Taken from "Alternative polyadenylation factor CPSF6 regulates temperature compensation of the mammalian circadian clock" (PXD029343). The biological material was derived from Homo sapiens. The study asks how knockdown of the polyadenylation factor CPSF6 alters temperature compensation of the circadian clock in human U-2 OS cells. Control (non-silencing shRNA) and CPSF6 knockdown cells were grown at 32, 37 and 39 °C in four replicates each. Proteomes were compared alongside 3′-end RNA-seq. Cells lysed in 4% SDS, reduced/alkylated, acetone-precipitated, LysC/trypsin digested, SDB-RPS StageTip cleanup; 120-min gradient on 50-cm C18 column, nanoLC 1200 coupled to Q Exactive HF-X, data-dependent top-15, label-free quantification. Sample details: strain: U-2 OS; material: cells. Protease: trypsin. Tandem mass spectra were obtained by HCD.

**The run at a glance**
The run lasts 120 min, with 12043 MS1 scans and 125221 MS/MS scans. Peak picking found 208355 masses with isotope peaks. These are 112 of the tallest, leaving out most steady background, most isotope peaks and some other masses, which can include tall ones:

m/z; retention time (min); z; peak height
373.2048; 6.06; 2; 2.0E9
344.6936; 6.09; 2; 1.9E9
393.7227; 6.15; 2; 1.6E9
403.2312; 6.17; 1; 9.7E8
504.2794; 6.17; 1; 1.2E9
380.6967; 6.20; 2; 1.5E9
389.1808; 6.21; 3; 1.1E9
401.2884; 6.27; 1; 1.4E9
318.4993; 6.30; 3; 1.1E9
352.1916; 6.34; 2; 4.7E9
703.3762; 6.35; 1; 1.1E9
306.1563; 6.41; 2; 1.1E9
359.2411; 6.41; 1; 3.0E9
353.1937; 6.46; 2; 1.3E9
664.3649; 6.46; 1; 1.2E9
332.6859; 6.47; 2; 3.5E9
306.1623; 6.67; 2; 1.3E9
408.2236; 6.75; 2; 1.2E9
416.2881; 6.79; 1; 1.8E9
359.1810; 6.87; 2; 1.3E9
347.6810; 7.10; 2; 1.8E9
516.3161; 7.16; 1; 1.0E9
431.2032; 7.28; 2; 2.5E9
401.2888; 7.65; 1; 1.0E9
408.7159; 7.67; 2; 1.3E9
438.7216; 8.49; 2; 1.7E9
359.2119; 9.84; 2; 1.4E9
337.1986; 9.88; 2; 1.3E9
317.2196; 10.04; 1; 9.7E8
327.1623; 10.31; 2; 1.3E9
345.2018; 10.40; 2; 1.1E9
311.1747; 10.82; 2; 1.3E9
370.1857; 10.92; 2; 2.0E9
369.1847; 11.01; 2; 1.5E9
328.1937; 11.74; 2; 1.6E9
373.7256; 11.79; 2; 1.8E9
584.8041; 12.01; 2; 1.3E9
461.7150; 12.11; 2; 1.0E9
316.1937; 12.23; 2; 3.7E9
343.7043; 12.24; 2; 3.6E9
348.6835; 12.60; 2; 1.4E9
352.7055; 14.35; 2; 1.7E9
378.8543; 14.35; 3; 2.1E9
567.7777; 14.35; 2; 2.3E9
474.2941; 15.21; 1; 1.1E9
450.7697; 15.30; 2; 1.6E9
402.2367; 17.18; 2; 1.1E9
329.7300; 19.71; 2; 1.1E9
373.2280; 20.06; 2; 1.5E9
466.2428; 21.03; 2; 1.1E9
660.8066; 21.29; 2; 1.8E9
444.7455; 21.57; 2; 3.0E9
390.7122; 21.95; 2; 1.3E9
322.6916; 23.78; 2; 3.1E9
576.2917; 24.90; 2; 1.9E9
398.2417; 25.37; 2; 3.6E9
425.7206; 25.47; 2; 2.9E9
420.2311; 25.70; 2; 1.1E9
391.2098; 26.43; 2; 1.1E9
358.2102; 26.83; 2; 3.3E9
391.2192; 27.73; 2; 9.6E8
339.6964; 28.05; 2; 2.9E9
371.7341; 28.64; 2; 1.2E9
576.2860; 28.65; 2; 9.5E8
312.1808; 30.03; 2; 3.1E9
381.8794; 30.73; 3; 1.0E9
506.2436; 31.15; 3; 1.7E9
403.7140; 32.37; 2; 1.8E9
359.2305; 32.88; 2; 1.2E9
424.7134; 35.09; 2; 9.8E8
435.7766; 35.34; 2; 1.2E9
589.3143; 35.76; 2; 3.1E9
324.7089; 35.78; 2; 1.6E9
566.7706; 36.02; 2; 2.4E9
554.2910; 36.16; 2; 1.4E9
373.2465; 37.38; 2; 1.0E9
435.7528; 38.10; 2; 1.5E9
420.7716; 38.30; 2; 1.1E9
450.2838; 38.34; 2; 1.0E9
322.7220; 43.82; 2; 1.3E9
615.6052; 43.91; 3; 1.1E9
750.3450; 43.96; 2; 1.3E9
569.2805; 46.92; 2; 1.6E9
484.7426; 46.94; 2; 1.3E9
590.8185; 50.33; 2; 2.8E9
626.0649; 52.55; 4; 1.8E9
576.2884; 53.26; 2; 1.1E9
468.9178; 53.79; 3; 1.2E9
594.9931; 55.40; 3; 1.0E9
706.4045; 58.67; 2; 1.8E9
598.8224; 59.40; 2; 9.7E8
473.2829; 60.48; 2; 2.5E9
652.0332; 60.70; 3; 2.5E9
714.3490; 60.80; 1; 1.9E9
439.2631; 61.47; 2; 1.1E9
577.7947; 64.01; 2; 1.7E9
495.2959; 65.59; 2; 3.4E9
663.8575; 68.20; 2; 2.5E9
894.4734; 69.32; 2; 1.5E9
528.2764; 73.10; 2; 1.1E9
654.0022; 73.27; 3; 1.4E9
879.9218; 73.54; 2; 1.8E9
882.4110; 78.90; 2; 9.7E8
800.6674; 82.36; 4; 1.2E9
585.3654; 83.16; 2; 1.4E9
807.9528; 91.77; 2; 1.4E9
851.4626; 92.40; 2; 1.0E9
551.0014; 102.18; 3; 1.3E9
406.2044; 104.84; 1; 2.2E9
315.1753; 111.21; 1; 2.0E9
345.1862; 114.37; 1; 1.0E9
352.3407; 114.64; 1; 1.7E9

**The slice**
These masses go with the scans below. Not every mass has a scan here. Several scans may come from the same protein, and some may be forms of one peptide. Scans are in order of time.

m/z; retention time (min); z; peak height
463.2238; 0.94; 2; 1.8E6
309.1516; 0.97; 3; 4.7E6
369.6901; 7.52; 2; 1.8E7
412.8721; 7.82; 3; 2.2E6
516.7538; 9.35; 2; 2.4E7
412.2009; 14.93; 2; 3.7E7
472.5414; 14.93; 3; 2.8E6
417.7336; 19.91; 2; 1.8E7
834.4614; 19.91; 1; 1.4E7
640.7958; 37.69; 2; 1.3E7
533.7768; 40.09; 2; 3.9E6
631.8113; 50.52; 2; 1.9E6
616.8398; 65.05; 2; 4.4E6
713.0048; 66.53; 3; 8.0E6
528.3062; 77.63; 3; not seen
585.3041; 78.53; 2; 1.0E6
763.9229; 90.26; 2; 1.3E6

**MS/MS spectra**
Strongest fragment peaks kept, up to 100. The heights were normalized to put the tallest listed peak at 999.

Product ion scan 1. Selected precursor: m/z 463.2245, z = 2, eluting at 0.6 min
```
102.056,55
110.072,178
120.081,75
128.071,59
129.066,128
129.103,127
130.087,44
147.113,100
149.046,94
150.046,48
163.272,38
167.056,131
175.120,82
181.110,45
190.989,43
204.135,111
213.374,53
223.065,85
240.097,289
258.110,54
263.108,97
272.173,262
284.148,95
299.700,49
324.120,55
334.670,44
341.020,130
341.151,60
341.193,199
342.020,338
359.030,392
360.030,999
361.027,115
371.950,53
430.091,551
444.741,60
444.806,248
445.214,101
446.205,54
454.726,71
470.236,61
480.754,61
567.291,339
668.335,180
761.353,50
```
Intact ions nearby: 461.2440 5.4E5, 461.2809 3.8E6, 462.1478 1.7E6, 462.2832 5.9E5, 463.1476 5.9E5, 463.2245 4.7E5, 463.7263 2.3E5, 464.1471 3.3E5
What each peak is: [(567.29, "y5"), (240.10, "b2-H2O"), (341.19, "y3"), (668.34, "y6"), (110.07, "immonium H"), (129.10, "y1-H2O"), (204.14, "y2"), (147.11, "y1"), (284.15, "y5++"), (470.24, "y4"), (341.15, "b3-H2O"), (102.06, "a1"), (258.11, "b2"), (334.67, "y6++"), (130.09, "y1-NH3")]
Match: EQTPEHGK
Certainty: 99%
From: Ribosomal L1 domain-containing protein 1 (RSL1D1, O76021)

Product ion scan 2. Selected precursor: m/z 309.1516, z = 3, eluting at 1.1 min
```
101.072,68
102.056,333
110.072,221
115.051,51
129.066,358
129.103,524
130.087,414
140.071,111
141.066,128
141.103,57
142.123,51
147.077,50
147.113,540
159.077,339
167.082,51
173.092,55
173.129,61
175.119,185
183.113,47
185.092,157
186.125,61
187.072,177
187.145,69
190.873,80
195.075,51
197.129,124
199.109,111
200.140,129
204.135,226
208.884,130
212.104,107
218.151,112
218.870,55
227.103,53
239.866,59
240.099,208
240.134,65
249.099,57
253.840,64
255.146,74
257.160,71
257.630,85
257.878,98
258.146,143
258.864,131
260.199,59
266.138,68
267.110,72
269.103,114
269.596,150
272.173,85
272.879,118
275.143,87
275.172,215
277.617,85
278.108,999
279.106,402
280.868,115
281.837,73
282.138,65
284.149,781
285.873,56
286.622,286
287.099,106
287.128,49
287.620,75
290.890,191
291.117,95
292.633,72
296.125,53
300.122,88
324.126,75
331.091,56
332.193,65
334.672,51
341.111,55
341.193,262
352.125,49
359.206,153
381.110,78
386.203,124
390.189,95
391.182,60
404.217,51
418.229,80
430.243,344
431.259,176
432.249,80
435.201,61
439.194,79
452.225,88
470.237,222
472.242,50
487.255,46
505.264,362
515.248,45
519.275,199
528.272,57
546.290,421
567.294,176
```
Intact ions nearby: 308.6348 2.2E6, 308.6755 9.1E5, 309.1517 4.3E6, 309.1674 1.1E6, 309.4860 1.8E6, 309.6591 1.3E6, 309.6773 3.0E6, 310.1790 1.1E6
The same neutral mass as scan 1, at another charge and at about the same time. Recurring here: that scan's y1, y2, y3, y4, y5, y5++ and y6++.
What each peak is: [(284.15, "y5++"), (147.11, "y1"), (129.10, "y1-H2O"), (130.09, "y1-NH3"), (102.06, "a1"), (341.19, "y3"), (204.14, "y2"), (470.24, "y4"), (110.07, "immonium H"), (240.10, "b2-H2O"), (567.29, "y5"), (390.19, "y7-NH3++"), (452.23, "y4-H2O"), (275.14, "y5-H2O++"), (101.07, "immonium Q"), (266.14, "y7+++"), (186.13, "y2-H2O"), (334.67, "y6++")]
Match: EQTPEHGK
Certainty: 99%
From: Ribosomal L1 domain-containing protein 1 (RSL1D1, O76021)

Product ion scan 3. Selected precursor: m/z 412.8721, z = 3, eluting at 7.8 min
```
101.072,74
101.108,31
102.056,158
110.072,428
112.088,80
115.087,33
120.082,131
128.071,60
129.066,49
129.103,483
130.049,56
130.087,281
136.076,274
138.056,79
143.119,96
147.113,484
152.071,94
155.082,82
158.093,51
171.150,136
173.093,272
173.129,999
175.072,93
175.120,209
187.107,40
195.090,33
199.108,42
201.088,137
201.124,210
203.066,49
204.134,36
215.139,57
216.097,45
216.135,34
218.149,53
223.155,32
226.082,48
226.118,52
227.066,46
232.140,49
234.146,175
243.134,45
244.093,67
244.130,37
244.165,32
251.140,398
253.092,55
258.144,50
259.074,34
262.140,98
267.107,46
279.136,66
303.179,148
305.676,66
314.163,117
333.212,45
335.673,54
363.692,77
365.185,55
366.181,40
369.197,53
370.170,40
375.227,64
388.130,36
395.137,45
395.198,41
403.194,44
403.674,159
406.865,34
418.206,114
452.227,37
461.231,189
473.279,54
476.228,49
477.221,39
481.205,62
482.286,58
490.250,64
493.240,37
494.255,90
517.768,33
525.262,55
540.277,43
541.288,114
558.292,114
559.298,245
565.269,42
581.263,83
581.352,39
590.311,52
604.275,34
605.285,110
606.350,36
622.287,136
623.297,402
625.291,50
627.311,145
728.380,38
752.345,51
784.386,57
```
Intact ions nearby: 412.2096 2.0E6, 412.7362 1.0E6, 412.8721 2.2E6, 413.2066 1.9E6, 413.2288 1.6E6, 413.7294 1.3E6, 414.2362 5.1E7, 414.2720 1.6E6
What each peak is: [(147.11, "y1"), (129.10, "y1-H2O"), (110.07, "immonium H"), (130.09, "y1-NH3"), (461.23, "y8++"), (262.14, "y2"), (175.07, "a2"), (101.07, "immonium Q"), (375.23, "y3"), (784.39, "y7"), (590.31, "y5"), (203.07, "b2"), (244.13, "y2-H2O"), (452.23, "y8-H2O++"), (406.87, "parent-H2O+++"), (517.77, "y9++"), (101.11, "immonium K")]
Match: DSIHGHSQLDK
Certainty: 99%
From: OTU domain-containing protein 4 (OTUD4, Q01804)

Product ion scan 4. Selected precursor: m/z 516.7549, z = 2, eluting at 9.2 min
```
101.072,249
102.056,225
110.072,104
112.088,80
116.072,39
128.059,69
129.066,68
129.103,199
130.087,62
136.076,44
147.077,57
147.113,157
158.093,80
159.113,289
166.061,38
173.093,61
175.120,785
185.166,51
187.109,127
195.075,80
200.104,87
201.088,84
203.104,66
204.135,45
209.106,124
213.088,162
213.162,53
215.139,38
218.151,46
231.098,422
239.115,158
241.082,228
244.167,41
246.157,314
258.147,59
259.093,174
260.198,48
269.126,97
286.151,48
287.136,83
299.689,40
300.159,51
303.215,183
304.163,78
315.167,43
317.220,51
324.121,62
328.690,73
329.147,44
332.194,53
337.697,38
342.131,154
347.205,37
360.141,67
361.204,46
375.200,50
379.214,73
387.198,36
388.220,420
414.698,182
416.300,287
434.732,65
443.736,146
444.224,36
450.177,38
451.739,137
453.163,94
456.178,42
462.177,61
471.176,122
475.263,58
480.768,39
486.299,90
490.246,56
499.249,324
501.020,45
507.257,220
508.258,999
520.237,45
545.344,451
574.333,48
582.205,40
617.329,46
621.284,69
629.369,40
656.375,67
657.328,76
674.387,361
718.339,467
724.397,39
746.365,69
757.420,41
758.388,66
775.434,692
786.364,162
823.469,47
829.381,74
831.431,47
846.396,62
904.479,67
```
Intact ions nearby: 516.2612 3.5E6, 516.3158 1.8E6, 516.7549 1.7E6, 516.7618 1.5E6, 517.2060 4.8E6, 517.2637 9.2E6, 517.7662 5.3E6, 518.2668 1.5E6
What each peak is: [(175.12, "y1"), (718.34, "y6"), (159.11, "a2"), (101.07, "immonium Q"), (102.06, "immonium E"), (414.70, "y7-H2O++"), (187.11, "b2"), (287.14, "y2-NH3"), (158.09, "y1-NH3"), (112.09, "immonium R-NH3"), (304.16, "y2"), (621.28, "y5"), (846.40, "y7"), (286.15, "y2-H2O"), (520.24, "y4"), (315.17, "b3")]
Match: SVQPTSEER
Certainty: 99%
From: Septin-9 (SEPTIN9, Q9UHD8)
Probably mixed in: EETEELKR/2 at m/z 517.26, with b2 259.09, y2 303.22, b3 360.14, y3 416.30, y4 545.34, y5 674.39, y6 775.43, y7 904.48

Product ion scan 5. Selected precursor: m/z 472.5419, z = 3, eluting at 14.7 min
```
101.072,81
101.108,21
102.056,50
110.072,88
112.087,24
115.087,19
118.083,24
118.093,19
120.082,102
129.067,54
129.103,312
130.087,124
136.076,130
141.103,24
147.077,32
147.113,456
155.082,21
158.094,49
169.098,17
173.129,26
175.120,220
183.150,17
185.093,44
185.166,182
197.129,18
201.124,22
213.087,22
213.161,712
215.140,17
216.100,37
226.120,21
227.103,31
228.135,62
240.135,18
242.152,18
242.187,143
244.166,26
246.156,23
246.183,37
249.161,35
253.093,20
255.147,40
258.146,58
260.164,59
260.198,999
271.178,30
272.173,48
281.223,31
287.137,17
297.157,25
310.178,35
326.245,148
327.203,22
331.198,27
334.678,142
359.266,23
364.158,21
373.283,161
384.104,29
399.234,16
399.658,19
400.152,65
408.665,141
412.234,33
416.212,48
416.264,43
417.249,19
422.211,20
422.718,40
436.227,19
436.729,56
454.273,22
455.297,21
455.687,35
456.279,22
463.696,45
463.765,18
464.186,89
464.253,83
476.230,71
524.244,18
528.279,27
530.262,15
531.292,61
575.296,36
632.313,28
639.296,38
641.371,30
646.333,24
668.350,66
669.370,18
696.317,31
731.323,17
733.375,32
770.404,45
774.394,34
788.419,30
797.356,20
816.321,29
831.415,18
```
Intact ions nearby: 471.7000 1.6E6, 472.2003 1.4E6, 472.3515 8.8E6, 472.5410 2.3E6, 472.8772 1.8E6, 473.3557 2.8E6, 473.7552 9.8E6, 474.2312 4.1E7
What each peak is: [(175.12, "y1"), (136.08, "immonium Y"), (464.19, "y8-NH3++"), (101.07, "a2"), (476.23, "y4"), (129.07, "b2"), (158.09, "y1-NH3"), (272.17, "y2"), (463.70, "y8-H2O++"), (255.15, "y2-NH3"), (639.30, "y5"), (216.10, "b3"), (575.30, "y5-CH4SO"), (412.23, "y4-CH4SO"), (696.32, "y6"), (112.09, "immonium R-NH3")]
Match: GASQAGM[Oxidation]TGYGM[Oxidation]PR
Certainty: 90%
From: Transgelin-2 (TAGLN2, P37802) (or a close relative)

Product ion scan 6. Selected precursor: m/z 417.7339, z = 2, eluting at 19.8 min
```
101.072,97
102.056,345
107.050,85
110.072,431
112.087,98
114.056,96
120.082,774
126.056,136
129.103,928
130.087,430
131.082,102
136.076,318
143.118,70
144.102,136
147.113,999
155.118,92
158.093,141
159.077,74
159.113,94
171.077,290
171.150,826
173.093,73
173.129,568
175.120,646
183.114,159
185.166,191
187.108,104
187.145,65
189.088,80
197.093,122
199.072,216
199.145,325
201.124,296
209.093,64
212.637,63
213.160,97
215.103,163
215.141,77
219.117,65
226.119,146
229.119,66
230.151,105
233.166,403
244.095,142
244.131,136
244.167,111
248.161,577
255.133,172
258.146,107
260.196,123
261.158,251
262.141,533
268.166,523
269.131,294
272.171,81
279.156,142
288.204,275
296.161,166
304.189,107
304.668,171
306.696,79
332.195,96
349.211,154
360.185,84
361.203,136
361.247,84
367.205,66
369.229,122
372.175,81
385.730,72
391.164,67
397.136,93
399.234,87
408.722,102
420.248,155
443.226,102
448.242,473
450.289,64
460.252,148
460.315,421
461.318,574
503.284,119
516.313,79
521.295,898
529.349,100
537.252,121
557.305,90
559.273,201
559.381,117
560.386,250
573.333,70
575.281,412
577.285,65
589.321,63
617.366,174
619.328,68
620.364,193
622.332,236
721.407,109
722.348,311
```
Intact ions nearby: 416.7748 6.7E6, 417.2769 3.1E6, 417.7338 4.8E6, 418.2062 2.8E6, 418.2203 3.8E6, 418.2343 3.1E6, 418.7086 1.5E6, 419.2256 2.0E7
What each peak is: [(147.11, "y1"), (129.10, "y1-H2O"), (521.30, "y5"), (248.16, "y2"), (130.09, "y1-NH3"), (620.36, "y6"), (296.16, "b3-H2O"), (215.10, "b2"), (420.25, "y4"), (349.21, "y3"), (361.20, "y7++"), (197.09, "b2-H2O"), (503.28, "y5-H2O"), (721.41, "y7"), (230.15, "y2-H2O"), (187.11, "a2"), (408.72, "parent-H2O++"), (114.06, "b1")]
Match: [Acetyl]-ATVTATTK
Certainty: 99%
From: RuvB-like 2 (RUVBL2, Q9Y230)

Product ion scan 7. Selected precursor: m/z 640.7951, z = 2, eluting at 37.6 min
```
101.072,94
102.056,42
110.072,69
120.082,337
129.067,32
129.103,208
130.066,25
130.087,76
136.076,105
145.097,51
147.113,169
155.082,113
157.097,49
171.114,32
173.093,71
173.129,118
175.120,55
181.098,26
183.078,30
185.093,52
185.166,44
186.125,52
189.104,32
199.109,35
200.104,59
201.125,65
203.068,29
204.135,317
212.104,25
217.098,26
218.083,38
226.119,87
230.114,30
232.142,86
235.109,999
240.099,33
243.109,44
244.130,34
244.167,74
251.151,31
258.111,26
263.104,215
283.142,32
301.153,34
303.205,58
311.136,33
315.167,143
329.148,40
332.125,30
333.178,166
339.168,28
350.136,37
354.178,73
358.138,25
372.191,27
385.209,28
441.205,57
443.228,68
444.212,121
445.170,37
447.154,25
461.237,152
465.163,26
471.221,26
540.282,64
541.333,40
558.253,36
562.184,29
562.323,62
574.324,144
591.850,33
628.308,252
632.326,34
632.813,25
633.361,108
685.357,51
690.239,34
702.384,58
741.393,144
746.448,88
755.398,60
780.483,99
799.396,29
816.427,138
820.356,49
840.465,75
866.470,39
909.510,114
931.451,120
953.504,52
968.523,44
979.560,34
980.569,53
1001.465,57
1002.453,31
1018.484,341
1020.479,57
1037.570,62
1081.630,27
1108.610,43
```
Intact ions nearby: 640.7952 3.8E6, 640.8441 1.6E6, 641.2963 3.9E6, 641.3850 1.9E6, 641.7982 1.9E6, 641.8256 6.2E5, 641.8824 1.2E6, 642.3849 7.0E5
What each peak is: [(235.11, "a2"), (1018.48, "y9"), (120.08, "immonium F"), (204.14, "y2"), (263.10, "b2"), (129.10, "y1-H2O"), (147.11, "y1"), (333.18, "y3"), (461.24, "y4"), (574.32, "y5"), (315.17, "y3-H2O"), (816.43, "y7"), (444.21, "y4-NH3"), (931.45, "y8"), (101.07, "immonium Q"), (130.09, "y1-NH3"), (443.23, "y4-H2O"), (702.38, "y6"), (1001.47, "y9-NH3"), (186.13, "y2-H2O"), (685.36, "y6-NH3"), (820.36, "b7"), (243.11, "int(NQ)"), (102.06, "immonium E"), (445.17, "int(SDNQ)"), (350.14, "b3"), (690.24, "b6-NH3"), (240.10, "int(QE-H2O)"), (230.11, "int(QE-CO)"), (332.13, "b3-H2O"), (203.07, "int(SD)"), (799.40, "y7-NH3"), (562.18, "b5-NH3"), (471.22, "int(DNQL)"), (465.16, "b4"), (258.11, "int(QE)"), (358.14, "int(DNQ)"), (447.15, "b4-H2O")]
Match: N[Deamidated]FSDNQLQEGK
Certainty: 98%
From: Transgelin-2 (TAGLN2, P37802)

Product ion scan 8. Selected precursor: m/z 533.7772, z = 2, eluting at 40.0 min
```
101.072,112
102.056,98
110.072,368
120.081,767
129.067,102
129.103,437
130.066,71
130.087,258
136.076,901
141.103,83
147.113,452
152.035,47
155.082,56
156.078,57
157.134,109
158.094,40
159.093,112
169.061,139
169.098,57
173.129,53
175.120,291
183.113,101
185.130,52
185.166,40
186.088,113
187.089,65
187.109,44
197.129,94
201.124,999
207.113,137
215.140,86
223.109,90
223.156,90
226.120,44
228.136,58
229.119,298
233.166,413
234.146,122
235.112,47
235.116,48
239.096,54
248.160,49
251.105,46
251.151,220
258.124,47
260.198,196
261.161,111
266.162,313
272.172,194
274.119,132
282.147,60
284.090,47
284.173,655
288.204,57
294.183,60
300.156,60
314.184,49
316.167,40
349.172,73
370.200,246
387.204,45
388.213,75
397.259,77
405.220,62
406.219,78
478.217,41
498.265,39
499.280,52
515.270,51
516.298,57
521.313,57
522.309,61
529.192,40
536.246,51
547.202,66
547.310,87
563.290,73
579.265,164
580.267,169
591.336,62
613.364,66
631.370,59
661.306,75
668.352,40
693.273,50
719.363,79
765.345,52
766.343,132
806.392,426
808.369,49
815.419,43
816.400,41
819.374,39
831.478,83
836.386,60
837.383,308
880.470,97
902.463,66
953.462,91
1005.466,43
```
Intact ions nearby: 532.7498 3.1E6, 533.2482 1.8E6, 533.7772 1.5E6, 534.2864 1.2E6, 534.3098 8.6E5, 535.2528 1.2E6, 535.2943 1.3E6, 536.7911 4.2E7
What each peak is: [(120.08, "immonium F"), (147.11, "y1"), (129.10, "y1-H2O"), (806.39, "y8"), (233.17, "a2"), (130.09, "y1-NH3"), (260.20, "y2"), (261.16, "b2"), (102.06, "immonium E"), (953.46, "y9"), (547.31, "y5"), (719.36, "y7"), (300.16, "int(GEI)"), (282.15, "int(GEI-H2O)"), (387.20, "b4-H2O")]
Match: LFSGDTGEIK
Certainty: 99%
From: RuvB-like 2 (RUVBL2, Q9Y230)

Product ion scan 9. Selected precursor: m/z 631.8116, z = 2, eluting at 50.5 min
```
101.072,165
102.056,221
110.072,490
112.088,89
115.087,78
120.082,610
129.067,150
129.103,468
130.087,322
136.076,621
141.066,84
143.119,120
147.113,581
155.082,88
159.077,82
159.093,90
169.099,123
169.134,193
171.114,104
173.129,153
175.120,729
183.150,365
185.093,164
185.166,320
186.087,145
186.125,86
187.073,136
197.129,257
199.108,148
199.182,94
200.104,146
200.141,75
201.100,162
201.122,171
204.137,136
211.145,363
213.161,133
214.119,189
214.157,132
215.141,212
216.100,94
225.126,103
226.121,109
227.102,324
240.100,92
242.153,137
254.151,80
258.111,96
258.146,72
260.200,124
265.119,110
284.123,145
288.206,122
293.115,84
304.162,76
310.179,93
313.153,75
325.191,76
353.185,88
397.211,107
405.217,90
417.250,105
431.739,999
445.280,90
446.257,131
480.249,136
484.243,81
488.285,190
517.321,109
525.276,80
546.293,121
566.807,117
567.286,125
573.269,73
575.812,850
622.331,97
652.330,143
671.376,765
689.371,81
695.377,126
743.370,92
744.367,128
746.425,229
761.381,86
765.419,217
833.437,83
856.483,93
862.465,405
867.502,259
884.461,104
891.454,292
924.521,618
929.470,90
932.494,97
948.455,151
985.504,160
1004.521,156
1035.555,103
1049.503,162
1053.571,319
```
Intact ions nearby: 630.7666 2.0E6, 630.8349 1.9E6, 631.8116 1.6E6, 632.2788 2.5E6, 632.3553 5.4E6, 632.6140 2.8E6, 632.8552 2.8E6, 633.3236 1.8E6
What each peak is: [(136.08, "immonium Y"), (120.08, "immonium F"), (147.11, "y1"), (129.10, "y1-H2O"), (130.09, "y1-NH3"), (214.12, "b2"), (1049.50, "y9"), (985.50, "y9-CH4SO"), (948.46, "y8"), (744.37, "y6"), (397.21, "y3"), (884.46, "y8-CH4SO"), (310.18, "y2"), (186.13, "a2"), (484.24, "y4"), (573.27, "y10-H2O++")]
Match: VNTGFLM[Oxidation]SSYK
Certainty: 99%
From: Arpin (ARPIN, Q7Z6K5)

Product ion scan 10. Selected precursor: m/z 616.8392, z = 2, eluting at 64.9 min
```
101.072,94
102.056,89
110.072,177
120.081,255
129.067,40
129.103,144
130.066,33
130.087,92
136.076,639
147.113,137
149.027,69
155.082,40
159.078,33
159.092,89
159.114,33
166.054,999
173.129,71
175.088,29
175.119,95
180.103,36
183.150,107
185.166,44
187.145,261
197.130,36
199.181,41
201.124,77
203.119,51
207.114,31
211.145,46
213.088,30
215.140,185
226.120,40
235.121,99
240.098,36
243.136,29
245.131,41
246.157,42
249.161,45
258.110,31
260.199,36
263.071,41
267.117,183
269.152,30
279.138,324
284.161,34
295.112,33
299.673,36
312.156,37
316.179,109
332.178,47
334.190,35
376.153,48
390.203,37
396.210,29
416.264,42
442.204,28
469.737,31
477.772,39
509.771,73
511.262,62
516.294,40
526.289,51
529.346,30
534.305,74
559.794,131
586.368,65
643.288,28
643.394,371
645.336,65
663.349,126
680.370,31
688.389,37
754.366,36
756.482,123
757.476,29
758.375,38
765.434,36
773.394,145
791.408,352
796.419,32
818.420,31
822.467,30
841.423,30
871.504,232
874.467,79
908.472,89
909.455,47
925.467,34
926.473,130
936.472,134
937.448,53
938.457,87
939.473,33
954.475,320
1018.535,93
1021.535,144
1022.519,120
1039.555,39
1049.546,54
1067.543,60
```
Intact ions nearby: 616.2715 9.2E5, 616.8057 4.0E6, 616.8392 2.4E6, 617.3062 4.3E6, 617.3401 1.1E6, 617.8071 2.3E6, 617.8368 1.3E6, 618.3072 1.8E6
What each peak is: [(643.39, "y7"), (187.15, "a2"), (871.50, "y9"), (215.14, "b2"), (756.48, "y8"), (175.12, "y1"), (1018.54, "y10"), (509.77, "y10++"), (586.37, "y6"), (526.29, "b5-CH4SO"), (416.26, "y4"), (246.16, "y2"), (477.77, "y10-CH4SO++"), (197.13, "b2-H2O"), (529.35, "y5")]
Match: TLM[Oxidation]N[Deamidated]LGGLAVAR
Certainty: 99%
From: Transgelin-2 (TAGLN2, P37802)

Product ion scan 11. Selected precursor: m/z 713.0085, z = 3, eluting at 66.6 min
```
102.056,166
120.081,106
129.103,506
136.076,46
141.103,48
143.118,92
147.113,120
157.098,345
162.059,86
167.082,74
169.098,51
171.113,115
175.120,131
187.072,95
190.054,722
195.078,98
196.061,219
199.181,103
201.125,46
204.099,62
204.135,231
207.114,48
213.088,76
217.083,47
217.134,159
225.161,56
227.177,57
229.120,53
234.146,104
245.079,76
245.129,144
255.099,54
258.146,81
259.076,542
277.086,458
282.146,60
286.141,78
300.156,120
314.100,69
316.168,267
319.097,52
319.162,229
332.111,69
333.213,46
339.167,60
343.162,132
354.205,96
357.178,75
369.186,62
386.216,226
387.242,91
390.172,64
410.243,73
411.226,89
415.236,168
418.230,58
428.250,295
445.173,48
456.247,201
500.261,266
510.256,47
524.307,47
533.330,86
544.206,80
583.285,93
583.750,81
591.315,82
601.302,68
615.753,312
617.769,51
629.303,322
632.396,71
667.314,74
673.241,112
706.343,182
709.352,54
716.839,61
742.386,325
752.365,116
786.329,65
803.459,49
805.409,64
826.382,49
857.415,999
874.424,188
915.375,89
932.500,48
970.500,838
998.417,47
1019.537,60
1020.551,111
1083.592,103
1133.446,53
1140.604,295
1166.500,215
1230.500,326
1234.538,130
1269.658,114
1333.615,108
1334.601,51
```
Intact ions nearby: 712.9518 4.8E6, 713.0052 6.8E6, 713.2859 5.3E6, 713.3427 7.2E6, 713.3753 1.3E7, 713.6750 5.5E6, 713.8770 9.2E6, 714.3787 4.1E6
What each peak is: [(259.08, "b2-H2O"), (129.10, "y1-H2O"), (277.09, "b2"), (204.14, "y2"), (319.16, "y3"), (874.42, "y16++"), (102.06, "a1"), (1234.54, "y11"), (147.11, "y1"), (752.37, "y14++"), (1333.62, "y12"), (120.08, "immonium F"), (583.29, "y16+++"), (213.09, "b2-CH4SO"), (667.31, "y12++"), (390.17, "b3"), (716.84, "y13++"), (418.23, "y4"), (709.35, "y6"), (617.77, "y11++"), (136.08, "immonium Y")]
Match: EM[Oxidation]IPFAVVGSDHEYQVN[Deamidated]GK
Certainty: 99%
From: Septin-9 (SEPTIN9, Q9UHD8)

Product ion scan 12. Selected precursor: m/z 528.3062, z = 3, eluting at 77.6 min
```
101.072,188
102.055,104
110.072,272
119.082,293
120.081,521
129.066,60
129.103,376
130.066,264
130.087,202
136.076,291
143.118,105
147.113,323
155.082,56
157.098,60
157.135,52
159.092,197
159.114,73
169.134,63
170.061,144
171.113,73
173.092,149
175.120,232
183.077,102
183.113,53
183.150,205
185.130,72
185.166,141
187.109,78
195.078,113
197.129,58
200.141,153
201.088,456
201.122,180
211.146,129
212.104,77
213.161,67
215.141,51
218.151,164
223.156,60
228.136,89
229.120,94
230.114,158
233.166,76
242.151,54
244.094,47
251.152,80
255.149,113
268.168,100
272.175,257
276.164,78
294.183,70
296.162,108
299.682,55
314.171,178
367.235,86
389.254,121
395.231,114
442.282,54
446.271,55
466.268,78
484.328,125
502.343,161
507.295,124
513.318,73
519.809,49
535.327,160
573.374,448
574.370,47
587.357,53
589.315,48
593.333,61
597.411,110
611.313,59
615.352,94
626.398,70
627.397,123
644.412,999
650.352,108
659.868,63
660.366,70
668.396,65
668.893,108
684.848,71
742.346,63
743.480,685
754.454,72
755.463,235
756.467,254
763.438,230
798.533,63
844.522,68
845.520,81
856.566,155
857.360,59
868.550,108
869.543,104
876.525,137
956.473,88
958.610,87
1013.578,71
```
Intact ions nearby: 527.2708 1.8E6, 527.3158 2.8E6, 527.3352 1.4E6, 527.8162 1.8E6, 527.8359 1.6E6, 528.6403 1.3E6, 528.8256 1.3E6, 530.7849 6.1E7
What each peak is: [(120.08, "immonium F"), (129.10, "y1-H2O"), (147.11, "y1"), (110.07, "immonium H"), (763.44, "y7"), (130.09, "y1-NH3"), (101.07, "immonium Q"), (201.12, "y2-NH3"), (218.15, "y2"), (535.33, "y5"), (230.11, "b2"), (200.14, "y2-H2O"), (876.53, "y8"), (507.30, "y9++"), (668.89, "y12-NH3++"), (650.35, "y6"), (268.17, "y5++"), (212.10, "b2-H2O"), (1013.58, "y9"), (668.40, "y12-H2O++"), (242.15, "int(GLA)"), (589.32, "b10-H2O++")]
Match: TQQVIHIIDFGLAK
Certainty: 99%
From: Casein kinase I isoform gamma-3 (CSNK1G3, Q9Y6M4)
Probably mixed in: EAIVAALLTR/2 at m/z 528.83, with y1 175.12, b2 201.09, b3 314.17, y3 389.25, y5 573.37, y6 644.41, y7 743.48, y8 856.57

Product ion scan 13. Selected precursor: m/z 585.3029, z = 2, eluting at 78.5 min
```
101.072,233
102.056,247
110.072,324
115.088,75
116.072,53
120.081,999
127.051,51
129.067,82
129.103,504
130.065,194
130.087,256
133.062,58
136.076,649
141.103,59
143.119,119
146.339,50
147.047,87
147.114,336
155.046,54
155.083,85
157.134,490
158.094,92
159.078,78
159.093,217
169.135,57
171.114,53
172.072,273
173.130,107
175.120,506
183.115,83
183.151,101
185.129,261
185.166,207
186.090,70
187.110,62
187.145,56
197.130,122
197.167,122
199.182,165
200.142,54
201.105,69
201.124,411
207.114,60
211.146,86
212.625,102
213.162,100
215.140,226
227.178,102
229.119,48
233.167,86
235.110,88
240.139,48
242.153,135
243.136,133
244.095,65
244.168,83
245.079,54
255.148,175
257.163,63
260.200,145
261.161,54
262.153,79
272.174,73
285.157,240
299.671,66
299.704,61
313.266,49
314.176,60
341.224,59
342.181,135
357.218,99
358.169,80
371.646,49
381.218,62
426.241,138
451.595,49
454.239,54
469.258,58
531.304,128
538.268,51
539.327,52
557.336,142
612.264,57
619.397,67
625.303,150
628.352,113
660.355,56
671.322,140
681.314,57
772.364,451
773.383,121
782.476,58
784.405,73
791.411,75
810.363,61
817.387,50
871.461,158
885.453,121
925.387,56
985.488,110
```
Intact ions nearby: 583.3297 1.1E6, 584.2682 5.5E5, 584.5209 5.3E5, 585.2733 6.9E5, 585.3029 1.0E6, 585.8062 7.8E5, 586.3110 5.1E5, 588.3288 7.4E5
What each peak is: [(120.08, "immonium F"), (175.12, "y1"), (772.36, "y6"), (172.07, "b2"), (102.06, "immonium E"), (285.16, "b3"), (625.30, "y5"), (885.45, "y7"), (158.09, "y1-NH3"), (262.15, "y2"), (257.16, "a3"), (381.22, "b4-NH3"), (155.05, "b2-NH3"), (538.27, "y4")]
Match: GNLLFSFESR
Certainty: 99%
From: Sesquipedalian-2 (PHETA2, Q6ICB4)

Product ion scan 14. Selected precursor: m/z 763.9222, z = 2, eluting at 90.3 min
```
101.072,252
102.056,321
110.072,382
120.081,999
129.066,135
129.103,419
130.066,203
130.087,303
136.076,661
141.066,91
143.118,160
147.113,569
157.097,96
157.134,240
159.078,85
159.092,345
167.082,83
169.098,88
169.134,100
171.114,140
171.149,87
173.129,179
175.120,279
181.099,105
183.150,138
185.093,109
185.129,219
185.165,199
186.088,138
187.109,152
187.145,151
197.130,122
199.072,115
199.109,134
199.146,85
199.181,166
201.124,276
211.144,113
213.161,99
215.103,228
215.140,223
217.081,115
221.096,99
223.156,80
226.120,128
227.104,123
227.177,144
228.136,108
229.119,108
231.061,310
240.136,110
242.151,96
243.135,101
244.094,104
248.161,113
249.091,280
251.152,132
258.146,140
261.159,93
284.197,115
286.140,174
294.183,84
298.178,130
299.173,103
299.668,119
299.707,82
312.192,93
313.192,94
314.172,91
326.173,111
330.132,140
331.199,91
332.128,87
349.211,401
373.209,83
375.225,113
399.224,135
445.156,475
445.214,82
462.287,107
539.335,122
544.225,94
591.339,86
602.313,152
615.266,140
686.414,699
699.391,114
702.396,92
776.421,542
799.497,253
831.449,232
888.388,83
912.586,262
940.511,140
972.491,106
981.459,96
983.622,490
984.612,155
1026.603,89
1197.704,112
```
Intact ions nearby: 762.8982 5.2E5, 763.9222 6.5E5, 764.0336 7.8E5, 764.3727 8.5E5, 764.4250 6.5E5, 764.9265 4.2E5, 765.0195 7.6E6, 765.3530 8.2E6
What each peak is: [(686.41, "y6"), (147.11, "y1"), (983.62, "y9"), (445.16, "b4"), (129.10, "y1-H2O"), (102.06, "immonium E"), (231.06, "b2"), (130.09, "y1-NH3"), (912.59, "y8"), (799.50, "y7"), (286.14, "int(DVA)"), (330.13, "b3"), (615.27, "b6"), (258.15, "y2-H2O"), (399.22, "int(DVAL)"), (284.20, "int(VAL)"), (375.23, "y3"), (1197.70, "y11"), (544.23, "b5"), (312.19, "int(LPT)"), (314.17, "int(VDV)"), (294.18, "int(LPT-H2O)")]
Match: DDVDVALLPTIVEK
Certainty: 99%
From: PAX3- and PAX7-binding protein 1 (PAXBP1, Q9Y5B6)

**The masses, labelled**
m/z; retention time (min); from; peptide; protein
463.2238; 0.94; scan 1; EQTPEHGK; RSL1D1
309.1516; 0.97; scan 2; EQTPEHGK; RSL1D1
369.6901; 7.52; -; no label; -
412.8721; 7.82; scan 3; DSIHGHSQLDK; OTUD4
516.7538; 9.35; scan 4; SVQPTSEER; SEPTIN9
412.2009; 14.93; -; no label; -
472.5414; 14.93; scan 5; GASQAGM[Oxidation]TGYGM[Oxidation]PR; TAGLN2 (or a close relative)
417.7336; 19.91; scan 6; [Acetyl]-ATVTATTK; RUVBL2
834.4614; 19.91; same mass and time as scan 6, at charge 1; [Acetyl]-ATVTATTK; RUVBL2
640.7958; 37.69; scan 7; N[Deamidated]FSDNQLQEGK; TAGLN2
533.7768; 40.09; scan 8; LFSGDTGEIK; RUVBL2
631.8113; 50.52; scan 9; VNTGFLM[Oxidation]SSYK; ARPIN
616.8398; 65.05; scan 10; TLM[Oxidation]N[Deamidated]LGGLAVAR; TAGLN2
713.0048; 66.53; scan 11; EM[Oxidation]IPFAVVGSDHEYQVN[Deamidated]GK; SEPTIN9
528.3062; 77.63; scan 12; TQQVIHIIDFGLAK; CSNK1G3
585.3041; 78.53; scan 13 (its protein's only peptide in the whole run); GNLLFSFESR; PHETA2 (rests on one peptide)
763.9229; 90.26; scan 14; DDVDVALLPTIVEK; PAXBP1

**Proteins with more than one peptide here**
- Scans 4 and 11: 2 peptides of Septin-9 (SEPTIN9, Q9UHD8). These scans cover residues 327-335 and 493-511 of its 586 residues.
- Scans 5, 7 and 10: 3 peptides of Transgelin-2 (TAGLN2, P37802). These scans cover residues 128-139, 161-171 and 183-196 of its 199 residues. 1 of the peptides could also come from a close relative.
- Scans 6 and 8: 2 peptides of RuvB-like 2 (RUVBL2, Q9Y230). These scans cover residues 2-9 and 260-269 of its 463 residues.